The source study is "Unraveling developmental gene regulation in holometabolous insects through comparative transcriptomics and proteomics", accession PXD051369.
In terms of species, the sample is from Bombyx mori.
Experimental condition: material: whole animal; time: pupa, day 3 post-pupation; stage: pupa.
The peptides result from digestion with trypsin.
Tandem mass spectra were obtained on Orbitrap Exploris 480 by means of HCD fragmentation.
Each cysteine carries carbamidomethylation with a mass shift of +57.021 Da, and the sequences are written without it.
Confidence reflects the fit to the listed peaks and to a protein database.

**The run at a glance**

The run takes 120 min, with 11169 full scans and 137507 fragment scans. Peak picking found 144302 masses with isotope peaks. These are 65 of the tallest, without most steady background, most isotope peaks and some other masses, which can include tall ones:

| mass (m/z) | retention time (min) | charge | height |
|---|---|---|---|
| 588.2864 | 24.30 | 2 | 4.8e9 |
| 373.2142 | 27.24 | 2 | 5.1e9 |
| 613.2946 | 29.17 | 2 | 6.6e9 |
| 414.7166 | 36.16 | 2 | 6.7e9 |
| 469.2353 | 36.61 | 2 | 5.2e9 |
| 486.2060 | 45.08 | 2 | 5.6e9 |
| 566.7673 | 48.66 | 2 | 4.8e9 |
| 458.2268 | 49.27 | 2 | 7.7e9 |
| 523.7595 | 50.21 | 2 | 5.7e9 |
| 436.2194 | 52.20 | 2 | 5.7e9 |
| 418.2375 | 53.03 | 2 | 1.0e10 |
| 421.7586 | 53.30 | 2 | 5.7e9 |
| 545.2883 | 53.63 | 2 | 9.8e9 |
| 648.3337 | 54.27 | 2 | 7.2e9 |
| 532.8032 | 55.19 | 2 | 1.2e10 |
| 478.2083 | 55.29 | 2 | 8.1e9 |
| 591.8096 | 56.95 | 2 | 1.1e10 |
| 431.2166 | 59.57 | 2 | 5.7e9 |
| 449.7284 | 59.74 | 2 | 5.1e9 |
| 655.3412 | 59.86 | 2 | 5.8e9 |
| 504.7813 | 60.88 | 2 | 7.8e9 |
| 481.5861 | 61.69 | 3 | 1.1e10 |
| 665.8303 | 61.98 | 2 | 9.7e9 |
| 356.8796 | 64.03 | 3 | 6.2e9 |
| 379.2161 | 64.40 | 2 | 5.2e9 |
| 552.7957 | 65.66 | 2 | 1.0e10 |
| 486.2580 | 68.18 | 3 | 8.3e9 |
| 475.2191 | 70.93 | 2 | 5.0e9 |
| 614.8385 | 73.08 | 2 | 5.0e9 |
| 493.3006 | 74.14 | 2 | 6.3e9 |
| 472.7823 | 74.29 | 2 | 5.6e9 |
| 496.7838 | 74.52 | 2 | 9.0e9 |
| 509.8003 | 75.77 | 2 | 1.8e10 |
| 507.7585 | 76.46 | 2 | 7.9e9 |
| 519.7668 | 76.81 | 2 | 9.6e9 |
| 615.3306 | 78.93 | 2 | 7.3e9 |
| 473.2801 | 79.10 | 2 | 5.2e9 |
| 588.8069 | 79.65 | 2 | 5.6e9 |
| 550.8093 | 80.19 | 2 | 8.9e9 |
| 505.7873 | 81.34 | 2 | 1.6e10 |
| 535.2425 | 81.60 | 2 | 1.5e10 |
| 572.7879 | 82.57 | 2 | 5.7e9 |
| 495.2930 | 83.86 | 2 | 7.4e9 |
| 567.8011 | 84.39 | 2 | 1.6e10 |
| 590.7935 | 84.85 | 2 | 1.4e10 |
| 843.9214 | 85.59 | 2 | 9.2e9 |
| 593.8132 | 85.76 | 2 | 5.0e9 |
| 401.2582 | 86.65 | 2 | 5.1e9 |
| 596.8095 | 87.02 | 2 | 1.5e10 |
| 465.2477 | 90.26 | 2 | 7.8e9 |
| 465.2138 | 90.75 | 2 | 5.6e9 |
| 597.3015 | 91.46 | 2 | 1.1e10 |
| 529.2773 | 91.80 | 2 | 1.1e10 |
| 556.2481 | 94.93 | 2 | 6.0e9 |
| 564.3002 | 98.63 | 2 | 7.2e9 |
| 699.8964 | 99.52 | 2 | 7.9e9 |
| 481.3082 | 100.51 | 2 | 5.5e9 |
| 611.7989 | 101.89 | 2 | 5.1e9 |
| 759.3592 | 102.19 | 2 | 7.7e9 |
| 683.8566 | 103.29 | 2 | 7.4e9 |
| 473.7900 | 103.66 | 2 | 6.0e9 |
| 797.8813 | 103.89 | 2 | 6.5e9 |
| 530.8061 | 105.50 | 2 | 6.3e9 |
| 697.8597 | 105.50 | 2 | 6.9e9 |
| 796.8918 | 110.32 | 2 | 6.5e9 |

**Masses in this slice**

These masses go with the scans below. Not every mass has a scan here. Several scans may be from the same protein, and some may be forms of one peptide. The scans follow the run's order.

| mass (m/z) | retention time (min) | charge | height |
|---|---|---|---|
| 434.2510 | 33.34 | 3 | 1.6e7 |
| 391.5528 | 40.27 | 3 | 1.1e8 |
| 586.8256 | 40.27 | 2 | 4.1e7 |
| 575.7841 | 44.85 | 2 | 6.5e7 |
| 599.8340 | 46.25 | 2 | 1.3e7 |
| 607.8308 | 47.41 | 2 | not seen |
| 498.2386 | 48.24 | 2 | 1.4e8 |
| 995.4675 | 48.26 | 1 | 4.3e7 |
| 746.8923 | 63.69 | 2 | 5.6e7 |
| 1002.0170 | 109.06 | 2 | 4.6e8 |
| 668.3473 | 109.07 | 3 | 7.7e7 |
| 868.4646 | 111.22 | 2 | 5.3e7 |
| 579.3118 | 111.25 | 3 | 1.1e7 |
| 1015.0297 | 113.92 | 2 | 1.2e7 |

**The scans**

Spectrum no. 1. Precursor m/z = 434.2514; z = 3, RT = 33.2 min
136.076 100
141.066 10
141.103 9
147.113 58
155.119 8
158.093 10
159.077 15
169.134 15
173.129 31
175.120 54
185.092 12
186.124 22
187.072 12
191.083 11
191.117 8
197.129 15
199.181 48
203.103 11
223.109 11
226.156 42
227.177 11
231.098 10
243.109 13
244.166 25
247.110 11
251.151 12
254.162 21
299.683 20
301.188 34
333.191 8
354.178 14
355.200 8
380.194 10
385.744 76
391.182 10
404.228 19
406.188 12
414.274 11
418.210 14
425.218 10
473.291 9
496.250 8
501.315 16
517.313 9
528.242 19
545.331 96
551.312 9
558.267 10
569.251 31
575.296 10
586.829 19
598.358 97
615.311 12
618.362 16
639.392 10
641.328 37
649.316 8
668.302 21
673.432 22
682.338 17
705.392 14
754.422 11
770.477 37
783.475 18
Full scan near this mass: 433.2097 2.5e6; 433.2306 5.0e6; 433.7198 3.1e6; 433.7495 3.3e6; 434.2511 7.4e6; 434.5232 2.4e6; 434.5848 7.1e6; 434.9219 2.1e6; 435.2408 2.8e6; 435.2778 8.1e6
Annotated peaks:
147.113,y1
244.166,y2
301.188,y3
414.274,y4
598.358,y6
299.683,y6^2
783.475,y8
551.312,y11^2
586.829,y12^2
575.296,b6
226.156,y2-18
354.178,b4-17
558.267,b6-17
243.109,int(AGN)
333.191,int(FGK)
355.200,int(PSIG)
Sequence: KAGNFGKPSIGPK, probability 99%

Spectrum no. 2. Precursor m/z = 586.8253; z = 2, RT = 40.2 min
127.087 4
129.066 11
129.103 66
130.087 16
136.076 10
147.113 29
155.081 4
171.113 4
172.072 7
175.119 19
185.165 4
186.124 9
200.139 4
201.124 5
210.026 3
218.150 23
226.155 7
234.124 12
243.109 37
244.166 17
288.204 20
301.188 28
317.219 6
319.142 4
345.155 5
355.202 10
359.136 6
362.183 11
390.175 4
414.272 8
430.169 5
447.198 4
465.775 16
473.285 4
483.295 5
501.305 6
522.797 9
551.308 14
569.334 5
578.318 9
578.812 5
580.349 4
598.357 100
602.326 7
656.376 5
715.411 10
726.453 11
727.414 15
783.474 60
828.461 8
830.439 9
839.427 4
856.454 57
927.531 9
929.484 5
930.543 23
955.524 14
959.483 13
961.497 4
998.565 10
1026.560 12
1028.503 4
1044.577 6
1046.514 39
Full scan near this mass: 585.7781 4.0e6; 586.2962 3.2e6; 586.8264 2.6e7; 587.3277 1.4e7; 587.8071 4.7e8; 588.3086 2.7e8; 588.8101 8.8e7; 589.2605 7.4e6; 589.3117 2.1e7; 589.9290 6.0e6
Compared with scan 1, the neutral mass is about 128.10 Da lighter. The peaks in common include scan 1's y1, y2, y3, y4, y6, y8 and y11^2. Shifted by that mass: scan 1's b6 to 447.198 (b5 here).
Annotated peaks:
147.113,y1
244.166,y2
301.188,y3
414.272,y4
501.305,y5
598.357,y6
726.453,y7
783.474,y8
930.543,y9
465.775,y9^2
1044.577,y10
522.797,y10^2
551.308,y11^2
129.066,b2
243.109,b3
390.175,b4
447.198,b5
929.484,b10
129.103,y1-18
130.087,y1-17
226.155,y2-18
483.295,y5-18
580.349,y6-18
430.169,b5-17
362.183,a4
578.318,precursor-17^2
127.087,int(GP-28)
155.081,int(GP)
171.113,int(IG)
172.072,int(GN)
186.124,int(GK)
201.124,int(SI)
319.142,int(GNF)
Sequence: AGNFGKPSIGPK, probability 99%
Probably co-isolated: RAELVSAEVAK, charge 2, m/z 586.84; its peaks: y2 218.150, y3 317.219, b6 656.376, b7 727.414, b8 856.454, b9 955.524, b10 1026.560

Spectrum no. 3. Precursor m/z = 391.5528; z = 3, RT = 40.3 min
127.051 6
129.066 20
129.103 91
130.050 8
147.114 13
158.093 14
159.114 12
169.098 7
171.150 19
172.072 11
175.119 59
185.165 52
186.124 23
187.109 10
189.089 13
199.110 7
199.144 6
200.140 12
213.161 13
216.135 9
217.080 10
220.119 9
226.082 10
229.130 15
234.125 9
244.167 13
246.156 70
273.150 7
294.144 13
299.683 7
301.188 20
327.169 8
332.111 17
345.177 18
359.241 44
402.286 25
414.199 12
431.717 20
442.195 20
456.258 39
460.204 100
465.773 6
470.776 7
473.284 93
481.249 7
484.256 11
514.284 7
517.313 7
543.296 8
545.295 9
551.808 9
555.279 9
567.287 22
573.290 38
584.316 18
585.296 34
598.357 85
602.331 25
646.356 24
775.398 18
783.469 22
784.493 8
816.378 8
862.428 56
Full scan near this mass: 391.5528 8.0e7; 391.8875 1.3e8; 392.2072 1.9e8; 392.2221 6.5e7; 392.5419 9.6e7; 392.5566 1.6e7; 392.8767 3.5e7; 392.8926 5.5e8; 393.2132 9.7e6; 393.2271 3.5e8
Same neutral mass as scan 2, at another charge and at about the same time. Shared peaks include scan 2's b2, y1, y2, y3, y6, y8 and y9^2.
Annotated peaks:
147.114,y1
244.167,y2
301.188,y3
598.357,y6
299.683,y6^2
783.469,y8
465.773,y9^2
129.066,b2
129.103,y1-18
514.284,y10-17^2
226.082,b3-17
Sequence: AGNFGKPSIGPK, probability 90%
Probably co-isolated: KSEDIENLAR, charge 3, m/z 392.21; its peaks: y1 175.119, b2 216.135, y2 246.156, b3 345.177, y3 359.241, b4 460.204, y4 473.284, b5 573.290, y5 602.331, b7 816.378

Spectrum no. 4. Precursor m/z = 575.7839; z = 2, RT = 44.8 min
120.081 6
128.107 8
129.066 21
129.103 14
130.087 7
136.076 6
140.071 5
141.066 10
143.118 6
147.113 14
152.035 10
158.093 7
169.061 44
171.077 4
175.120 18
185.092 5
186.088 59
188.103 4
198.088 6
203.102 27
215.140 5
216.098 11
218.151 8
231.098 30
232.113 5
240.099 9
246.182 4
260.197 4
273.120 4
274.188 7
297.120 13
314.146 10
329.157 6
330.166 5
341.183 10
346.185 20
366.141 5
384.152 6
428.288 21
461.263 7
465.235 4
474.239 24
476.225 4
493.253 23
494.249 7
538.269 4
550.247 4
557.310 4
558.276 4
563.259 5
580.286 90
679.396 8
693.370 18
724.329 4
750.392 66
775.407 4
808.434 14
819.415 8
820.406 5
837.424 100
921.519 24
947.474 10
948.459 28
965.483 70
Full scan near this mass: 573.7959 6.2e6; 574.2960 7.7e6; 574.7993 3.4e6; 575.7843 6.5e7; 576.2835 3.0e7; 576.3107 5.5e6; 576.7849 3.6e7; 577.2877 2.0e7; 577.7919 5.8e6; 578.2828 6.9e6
Annotated peaks:
175.120,y1
346.185,y3
493.253,y4
580.286,y5
693.370,y6
750.392,y7
837.424,y8
965.483,y9
186.088,b2
314.146,b3
329.157,y3-17
476.225,y4-17
563.259,y5-17
819.415,y8-18
947.474,y9-18
948.459,y9-17
474.239,y9-18^2
538.269,y10-18^2
169.061,b2-17
297.120,b3-17
384.152,b4-17
158.093,a2
188.103,int(QS-28)
198.088,int(QS-18)
216.098,int(QS)
273.120,int(QSG)
120.081,imm. F
Sequence: GQQSGISFGNR, probability 99%

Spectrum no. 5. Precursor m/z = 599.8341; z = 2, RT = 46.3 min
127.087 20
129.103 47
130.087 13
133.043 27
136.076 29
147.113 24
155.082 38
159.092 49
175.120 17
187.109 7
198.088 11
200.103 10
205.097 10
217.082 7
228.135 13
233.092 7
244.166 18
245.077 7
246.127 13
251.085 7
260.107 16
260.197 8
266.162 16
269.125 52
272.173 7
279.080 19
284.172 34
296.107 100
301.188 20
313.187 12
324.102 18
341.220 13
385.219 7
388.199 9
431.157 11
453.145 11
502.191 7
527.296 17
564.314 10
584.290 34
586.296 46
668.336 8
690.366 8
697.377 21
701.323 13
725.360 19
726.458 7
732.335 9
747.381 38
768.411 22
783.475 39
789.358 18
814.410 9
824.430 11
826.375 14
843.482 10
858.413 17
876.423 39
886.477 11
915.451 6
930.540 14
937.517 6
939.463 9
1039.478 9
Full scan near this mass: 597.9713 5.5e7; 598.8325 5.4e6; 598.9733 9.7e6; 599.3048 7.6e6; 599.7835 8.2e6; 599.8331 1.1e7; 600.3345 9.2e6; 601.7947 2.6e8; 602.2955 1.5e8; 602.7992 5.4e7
Against scan 3, this peptide measures about 26.02 Da heavier. Shared peaks include scan 3's y1, y2, y3 and y8. Moved by the same mass: that scan's b2 to 155.082.
Annotated peaks:
147.113,y1
244.166,y2
301.188,y3
726.458,y7
783.475,y8
930.540,y9
155.082,b2
269.125,b3
129.103,y1-18
130.087,y1-17
584.290,b6-17
127.087,a2
313.187,int(KPS)
Sequence: (+26.02)-AGNFGKPSIGPK, probability 65%; alternatively other, probability 35%

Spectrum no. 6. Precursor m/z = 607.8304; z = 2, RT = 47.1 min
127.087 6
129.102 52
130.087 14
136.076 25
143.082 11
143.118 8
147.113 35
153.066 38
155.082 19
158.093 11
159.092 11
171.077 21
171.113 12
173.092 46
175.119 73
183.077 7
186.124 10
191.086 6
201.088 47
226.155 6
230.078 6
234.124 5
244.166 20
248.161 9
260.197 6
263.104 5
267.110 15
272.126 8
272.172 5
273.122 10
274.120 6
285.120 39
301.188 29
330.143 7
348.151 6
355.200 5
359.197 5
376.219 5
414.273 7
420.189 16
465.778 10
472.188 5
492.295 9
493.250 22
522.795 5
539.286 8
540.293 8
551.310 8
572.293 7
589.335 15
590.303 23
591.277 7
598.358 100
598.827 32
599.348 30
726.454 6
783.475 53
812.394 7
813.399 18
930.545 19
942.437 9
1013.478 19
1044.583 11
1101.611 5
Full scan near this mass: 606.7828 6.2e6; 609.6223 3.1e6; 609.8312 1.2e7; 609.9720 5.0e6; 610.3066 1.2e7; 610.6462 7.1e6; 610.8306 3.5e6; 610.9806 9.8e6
Relative to scan 3, this peptide measures about 42.01 Da heavier. Recurring here: scan 3's y1, y2, y3, y6, y8 and y9^2. Shifted by that mass: that scan's b2 to 171.077.
Annotated peaks:
147.113,y1
244.166,y2
301.188,y3
414.273,y4
598.358,y6
726.454,y7
783.475,y8
930.545,y9
465.778,y9^2
1044.583,y10
522.795,y10^2
1101.611,y11
551.310,y11^2
171.077,b2
285.120,b3
129.102,y1-18
130.087,y1-17
226.155,y2-18
153.066,b2-18
267.110,b3-18
472.188,b5-17
143.082,a2
598.827,precursor-18^2
127.087,int(GP-28)
143.118,int(IG-28)
155.082,int(GP)
171.113,int(IG)
186.124,int(GK)
355.200,int(PSIG)
Sequence: (+42.01)-AGNFGKPSIGPK, probability 85%; alternatively other, probability 15%

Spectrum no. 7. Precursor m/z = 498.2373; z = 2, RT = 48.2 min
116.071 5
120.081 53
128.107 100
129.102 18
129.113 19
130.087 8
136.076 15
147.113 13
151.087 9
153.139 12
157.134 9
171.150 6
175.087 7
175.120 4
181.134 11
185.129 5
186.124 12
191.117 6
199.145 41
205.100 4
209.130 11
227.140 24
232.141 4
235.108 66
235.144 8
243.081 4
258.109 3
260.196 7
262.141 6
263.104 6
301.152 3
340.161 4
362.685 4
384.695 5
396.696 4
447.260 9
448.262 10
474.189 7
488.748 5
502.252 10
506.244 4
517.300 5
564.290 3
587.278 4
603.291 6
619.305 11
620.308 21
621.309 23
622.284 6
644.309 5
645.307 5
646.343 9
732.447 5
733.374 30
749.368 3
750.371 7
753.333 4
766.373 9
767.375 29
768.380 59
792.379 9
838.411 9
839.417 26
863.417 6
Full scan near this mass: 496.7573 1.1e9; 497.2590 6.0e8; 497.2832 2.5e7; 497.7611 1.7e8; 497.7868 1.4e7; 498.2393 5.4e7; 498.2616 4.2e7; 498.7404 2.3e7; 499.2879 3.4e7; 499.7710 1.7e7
Annotated peaks:
147.113,y1
260.196,y2
517.300,y4
646.343,y5
733.374,y6
263.104,b2
129.102,y1-18
130.087,y1-17
863.417,y7-17
235.108,a2
120.081,imm. F
Sequence: DFSEEQLK, probability 98%

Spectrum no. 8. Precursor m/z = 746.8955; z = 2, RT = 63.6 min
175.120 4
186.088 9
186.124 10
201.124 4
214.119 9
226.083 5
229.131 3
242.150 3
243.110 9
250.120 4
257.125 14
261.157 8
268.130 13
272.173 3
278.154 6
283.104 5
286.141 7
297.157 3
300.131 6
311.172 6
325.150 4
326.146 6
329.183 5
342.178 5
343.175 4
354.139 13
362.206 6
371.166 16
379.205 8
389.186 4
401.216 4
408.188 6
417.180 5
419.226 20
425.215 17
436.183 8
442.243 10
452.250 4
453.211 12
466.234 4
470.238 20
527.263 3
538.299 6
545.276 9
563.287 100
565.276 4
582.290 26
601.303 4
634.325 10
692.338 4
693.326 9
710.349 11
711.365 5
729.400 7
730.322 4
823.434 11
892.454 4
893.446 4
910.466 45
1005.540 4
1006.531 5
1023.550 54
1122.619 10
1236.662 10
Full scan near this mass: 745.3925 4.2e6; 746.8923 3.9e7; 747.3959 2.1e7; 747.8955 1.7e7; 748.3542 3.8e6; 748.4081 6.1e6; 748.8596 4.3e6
Annotated peaks:
261.157,y2
362.206,y3
419.226,y4
582.290,y5
710.349,y6
823.434,y7
910.466,y8
1023.550,y9
1122.619,y10
1236.662,y11
257.125,b3
371.166,b4
470.238,b5
401.216,y4-18
692.338,y6-18
693.326,y6-17
892.454,y8-18
893.446,y8-17
1005.540,y9-18
1006.531,y9-17
354.139,b4-17
453.211,b5-17
229.131,a3
343.175,a4
442.243,a5
186.088,int(GQ)
186.124,int(NV-28)
201.124,int(IS)
214.119,int(NV)
242.150,int(LQ)
243.110,int(QN)
300.131,int(GQN)
311.172,int(SLQ-18)
329.183,int(SLQ)
342.178,int(QNV)
436.183,int(YGTN)
Sequence: AGQNVISLQYGTNK, probability 99%

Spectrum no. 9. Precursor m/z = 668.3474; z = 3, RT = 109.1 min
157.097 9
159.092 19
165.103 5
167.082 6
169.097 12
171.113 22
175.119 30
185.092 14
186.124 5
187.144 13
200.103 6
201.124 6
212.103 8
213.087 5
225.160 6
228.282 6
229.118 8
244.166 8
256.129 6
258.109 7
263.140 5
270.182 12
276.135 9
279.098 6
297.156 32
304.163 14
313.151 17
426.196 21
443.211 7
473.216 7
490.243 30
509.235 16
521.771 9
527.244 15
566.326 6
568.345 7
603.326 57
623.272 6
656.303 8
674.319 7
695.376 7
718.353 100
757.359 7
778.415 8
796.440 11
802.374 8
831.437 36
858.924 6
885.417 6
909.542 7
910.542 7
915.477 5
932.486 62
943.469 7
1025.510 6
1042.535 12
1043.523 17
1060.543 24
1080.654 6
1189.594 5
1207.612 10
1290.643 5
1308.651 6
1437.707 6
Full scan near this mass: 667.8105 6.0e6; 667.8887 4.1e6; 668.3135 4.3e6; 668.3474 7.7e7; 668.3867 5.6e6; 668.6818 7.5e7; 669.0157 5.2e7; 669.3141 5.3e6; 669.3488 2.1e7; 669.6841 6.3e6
Annotated peaks:
175.119,y1
304.163,y2
490.243,y3
603.326,y4
718.353,y5
831.437,y6
932.486,y7
1060.543,y8
1207.612,y9
1308.651,y10
1437.707,y11
171.113,b2
270.182,b3
566.326,b6
695.376,b7
473.216,y3-17
1042.535,y8-18
1043.523,y8-17
521.771,y8-18^2
1189.594,y9-18
1290.643,y10-18
858.924,y14-17^2
778.415,b8-18
157.097,int(GV)
169.097,int(PA)
200.103,int(AQ)
201.124,int(ID-28)
229.118,int(ID)
258.109,int(QE)
276.135,int(FQ)
297.156,int(PAQ)
426.196,int(PAQE)
527.244,int(PAQET)
674.319,int(PAQETF)
159.092,imm. W
Sequence: LGVPAQETFQTIDLWER, probability 99%

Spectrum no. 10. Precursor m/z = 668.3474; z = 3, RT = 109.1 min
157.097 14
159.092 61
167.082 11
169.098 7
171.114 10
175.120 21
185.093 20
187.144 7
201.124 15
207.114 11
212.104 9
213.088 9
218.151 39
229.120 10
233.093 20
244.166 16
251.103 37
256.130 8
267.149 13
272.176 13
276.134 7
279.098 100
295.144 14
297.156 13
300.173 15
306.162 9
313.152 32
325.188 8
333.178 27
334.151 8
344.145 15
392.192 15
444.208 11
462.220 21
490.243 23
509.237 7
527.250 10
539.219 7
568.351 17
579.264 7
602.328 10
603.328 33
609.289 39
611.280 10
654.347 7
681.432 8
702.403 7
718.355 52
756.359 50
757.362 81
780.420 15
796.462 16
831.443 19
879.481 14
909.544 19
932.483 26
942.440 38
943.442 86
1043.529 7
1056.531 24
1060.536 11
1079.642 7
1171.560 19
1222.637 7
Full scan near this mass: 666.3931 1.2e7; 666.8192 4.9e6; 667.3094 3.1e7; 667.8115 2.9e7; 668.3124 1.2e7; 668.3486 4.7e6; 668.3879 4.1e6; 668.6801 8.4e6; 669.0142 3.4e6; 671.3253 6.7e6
Same precursor as scan 9 and at about the same time. The peaks in common include that scan's b2, y1, y3, y4, y5, y6 and y7.
Annotated peaks:
175.120,y1
490.243,y3
603.328,y4
718.355,y5
831.443,y6
932.483,y7
171.114,b2
1043.529,y8-17
159.092,imm. W
Sequence: LGVPAQETFQTIDLWER, probability 99%

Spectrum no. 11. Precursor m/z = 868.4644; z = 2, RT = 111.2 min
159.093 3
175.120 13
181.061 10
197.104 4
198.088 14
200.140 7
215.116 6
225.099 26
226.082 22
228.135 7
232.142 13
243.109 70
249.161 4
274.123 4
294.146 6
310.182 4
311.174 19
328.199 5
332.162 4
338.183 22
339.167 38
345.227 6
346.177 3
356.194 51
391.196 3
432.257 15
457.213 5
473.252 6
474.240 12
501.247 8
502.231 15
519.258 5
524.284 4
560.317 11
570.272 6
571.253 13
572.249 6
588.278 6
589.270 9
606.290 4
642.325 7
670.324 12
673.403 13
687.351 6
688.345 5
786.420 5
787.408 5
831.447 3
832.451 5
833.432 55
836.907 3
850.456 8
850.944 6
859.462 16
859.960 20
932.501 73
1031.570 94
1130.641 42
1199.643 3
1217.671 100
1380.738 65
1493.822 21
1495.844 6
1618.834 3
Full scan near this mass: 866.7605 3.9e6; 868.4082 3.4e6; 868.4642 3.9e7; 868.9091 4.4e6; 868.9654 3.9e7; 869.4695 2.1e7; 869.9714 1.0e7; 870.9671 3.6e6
Annotated peaks:
175.120,y1
232.142,y2
345.227,y3
432.257,y4
560.317,y5
673.403,y6
833.432,y7
932.501,y8
1031.570,y9
1130.641,y10
1217.671,y11
1380.738,y12
1493.822,y13
243.109,b2
356.194,b3
519.258,b4
606.290,b5
225.099,b2-18
226.082,b2-17
338.183,b3-18
339.167,b3-17
501.247,b4-18
502.231,b4-17
588.278,b5-18
687.351,b6-18
786.420,b7-18
787.408,b7-17
215.116,a2
328.199,a3
859.462,precursor-18^2
200.140,int(NL-28)
228.135,int(NL)
274.123,int(CL)
859.960,precursor-18^2 isotope
Sequence: QNLYSVVVCLQSLGR, probability 99%

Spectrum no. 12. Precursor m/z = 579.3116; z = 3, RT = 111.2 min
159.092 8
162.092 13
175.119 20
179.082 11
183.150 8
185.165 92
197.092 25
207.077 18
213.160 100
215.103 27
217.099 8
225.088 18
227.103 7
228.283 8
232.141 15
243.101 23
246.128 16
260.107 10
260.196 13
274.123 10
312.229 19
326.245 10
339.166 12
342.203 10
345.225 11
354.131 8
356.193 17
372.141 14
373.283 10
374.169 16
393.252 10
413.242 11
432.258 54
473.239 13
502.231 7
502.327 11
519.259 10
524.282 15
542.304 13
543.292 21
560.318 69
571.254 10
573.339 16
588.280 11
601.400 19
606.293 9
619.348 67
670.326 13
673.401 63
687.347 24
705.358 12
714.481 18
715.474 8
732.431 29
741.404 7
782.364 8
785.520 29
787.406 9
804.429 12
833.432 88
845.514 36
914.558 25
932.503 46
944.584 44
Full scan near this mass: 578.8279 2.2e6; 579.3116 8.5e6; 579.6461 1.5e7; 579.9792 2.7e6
Same neutral mass as scan 11, at another charge and at about the same time. Recurring here: scan 11's y1, y2, y3, y4, y5, y6, y7 and y8.
Annotated peaks:
175.119,y1
232.141,y2
345.225,y3
432.258,y4
560.318,y5
673.401,y6
833.432,y7
932.503,y8
356.193,b3
519.259,b4
606.293,b5
705.358,b6
804.429,b7
542.304,y5-18
543.292,y5-17
339.166,b3-17
502.231,b4-17
588.280,b5-18
687.347,b6-18
787.406,b7-17
Sequence: QNLYSVVVCLQSLGR, probability 99%
Probably co-isolated: VLVLLPEFVK, charge 2, m/z 578.87; its peaks: b2 213.160, b3 312.229, y3 393.252, y5 619.348, y6 732.431, y7 845.514, y8 944.584

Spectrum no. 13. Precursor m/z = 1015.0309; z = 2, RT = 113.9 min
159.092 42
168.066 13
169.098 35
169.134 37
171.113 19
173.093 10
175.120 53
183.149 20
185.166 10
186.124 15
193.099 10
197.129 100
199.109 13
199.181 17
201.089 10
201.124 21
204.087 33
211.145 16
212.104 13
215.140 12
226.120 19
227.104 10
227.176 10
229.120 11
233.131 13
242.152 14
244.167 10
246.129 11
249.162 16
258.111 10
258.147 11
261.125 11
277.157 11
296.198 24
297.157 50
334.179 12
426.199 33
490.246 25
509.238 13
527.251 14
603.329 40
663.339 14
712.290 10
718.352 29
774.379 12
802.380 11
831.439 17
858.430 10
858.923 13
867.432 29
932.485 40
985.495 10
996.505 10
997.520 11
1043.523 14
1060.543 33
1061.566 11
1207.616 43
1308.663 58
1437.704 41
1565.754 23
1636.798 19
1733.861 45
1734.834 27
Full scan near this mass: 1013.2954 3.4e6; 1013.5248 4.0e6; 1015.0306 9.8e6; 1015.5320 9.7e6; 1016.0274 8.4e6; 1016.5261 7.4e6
Relative to scan 9, this peptide measures about 26.03 Da heavier. Recurring here: scan 9's y4, y5, y6, y7, y8, y9, y10 and y11.
Annotated peaks:
175.120,y1
490.246,y3
603.329,y4
718.352,y5
831.439,y6
932.485,y7
1060.543,y8
1207.616,y9
1308.663,y10
1437.704,y11
1565.754,y12
1636.798,y13
1733.861,y14
867.432,y14^2
197.129,b2
296.198,b3
1043.523,y8-17
774.379,y12-18^2
858.430,y14-18^2
858.923,y14-17^2
169.134,a2
169.098,int(PA)
201.124,int(ID-28)
215.140,int(TI)
229.120,int(ID)
258.111,int(QE)
297.157,int(PAQ)
426.199,int(PAQE)
527.251,int(PAQET)
159.092,imm. W
Sequence: (+26.02)-LGVPAQETFQTIDLWER, probability 80%; alternatively other, probability 20%

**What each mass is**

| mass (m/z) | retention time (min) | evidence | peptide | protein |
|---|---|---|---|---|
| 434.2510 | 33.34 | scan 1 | KAGNFGKPSIGPK | Calponin-homology (CH) domain-containing protein (A0A8R2AJV9) |
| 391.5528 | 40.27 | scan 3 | AGNFGKPSIGPK | Calponin-homology (CH) domain-containing protein (A0A8R2AJV9) |
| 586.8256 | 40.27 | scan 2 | AGNFGKPSIGPK | Calponin-homology (CH) domain-containing protein (A0A8R2AJV9) |
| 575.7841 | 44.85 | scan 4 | GQQSGISFGNR | Calponin-homology (CH) domain-containing protein (A0A8R2AJV9) |
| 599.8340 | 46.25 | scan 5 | (+26.02)-AGNFGKPSIGPK (uncertain) | Calponin-homology (CH) domain-containing protein (A0A8R2AJV9), if the peptide is right |
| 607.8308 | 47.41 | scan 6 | (+42.01)-AGNFGKPSIGPK | Calponin-homology (CH) domain-containing protein (A0A8R2AJV9) |
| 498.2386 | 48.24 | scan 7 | DFSEEQLK | Calponin-homology (CH) domain-containing protein (A0A8R2AJV9) |
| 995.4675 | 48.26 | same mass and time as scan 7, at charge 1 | DFSEEQLK | Calponin-homology (CH) domain-containing protein (A0A8R2AJV9) |
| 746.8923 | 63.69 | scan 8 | AGQNVISLQYGTNK | Calponin-homology (CH) domain-containing protein (A0A8R2AJV9) |
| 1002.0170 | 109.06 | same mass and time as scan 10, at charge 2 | LGVPAQETFQTIDLWER | Calponin-homology (CH) domain-containing protein (A0A8R2AJV9) |
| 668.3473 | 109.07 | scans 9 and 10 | LGVPAQETFQTIDLWER | Calponin-homology (CH) domain-containing protein (A0A8R2AJV9) |
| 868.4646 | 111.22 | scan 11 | QNLYSVVVCLQSLGR | Calponin-homology (CH) domain-containing protein (A0A8R2AJV9) |
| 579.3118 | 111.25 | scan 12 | QNLYSVVVCLQSLGR | Calponin-homology (CH) domain-containing protein (A0A8R2AJV9) |
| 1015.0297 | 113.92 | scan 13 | (+26.02)-LGVPAQETFQTIDLWER (uncertain) | Calponin-homology (CH) domain-containing protein (A0A8R2AJV9), if the peptide is right |

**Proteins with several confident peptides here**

- Scans 1, 2, 3, 4, 6, 7, 8, 9, 10, 11 and 12: 7 peptides of Calponin-homology (CH) domain-containing protein (101735683, A0A8R2AJV9). These scans cover residues 100-144 and 152-184 of its 187 residues. Scans 5 and 13 may belong here too.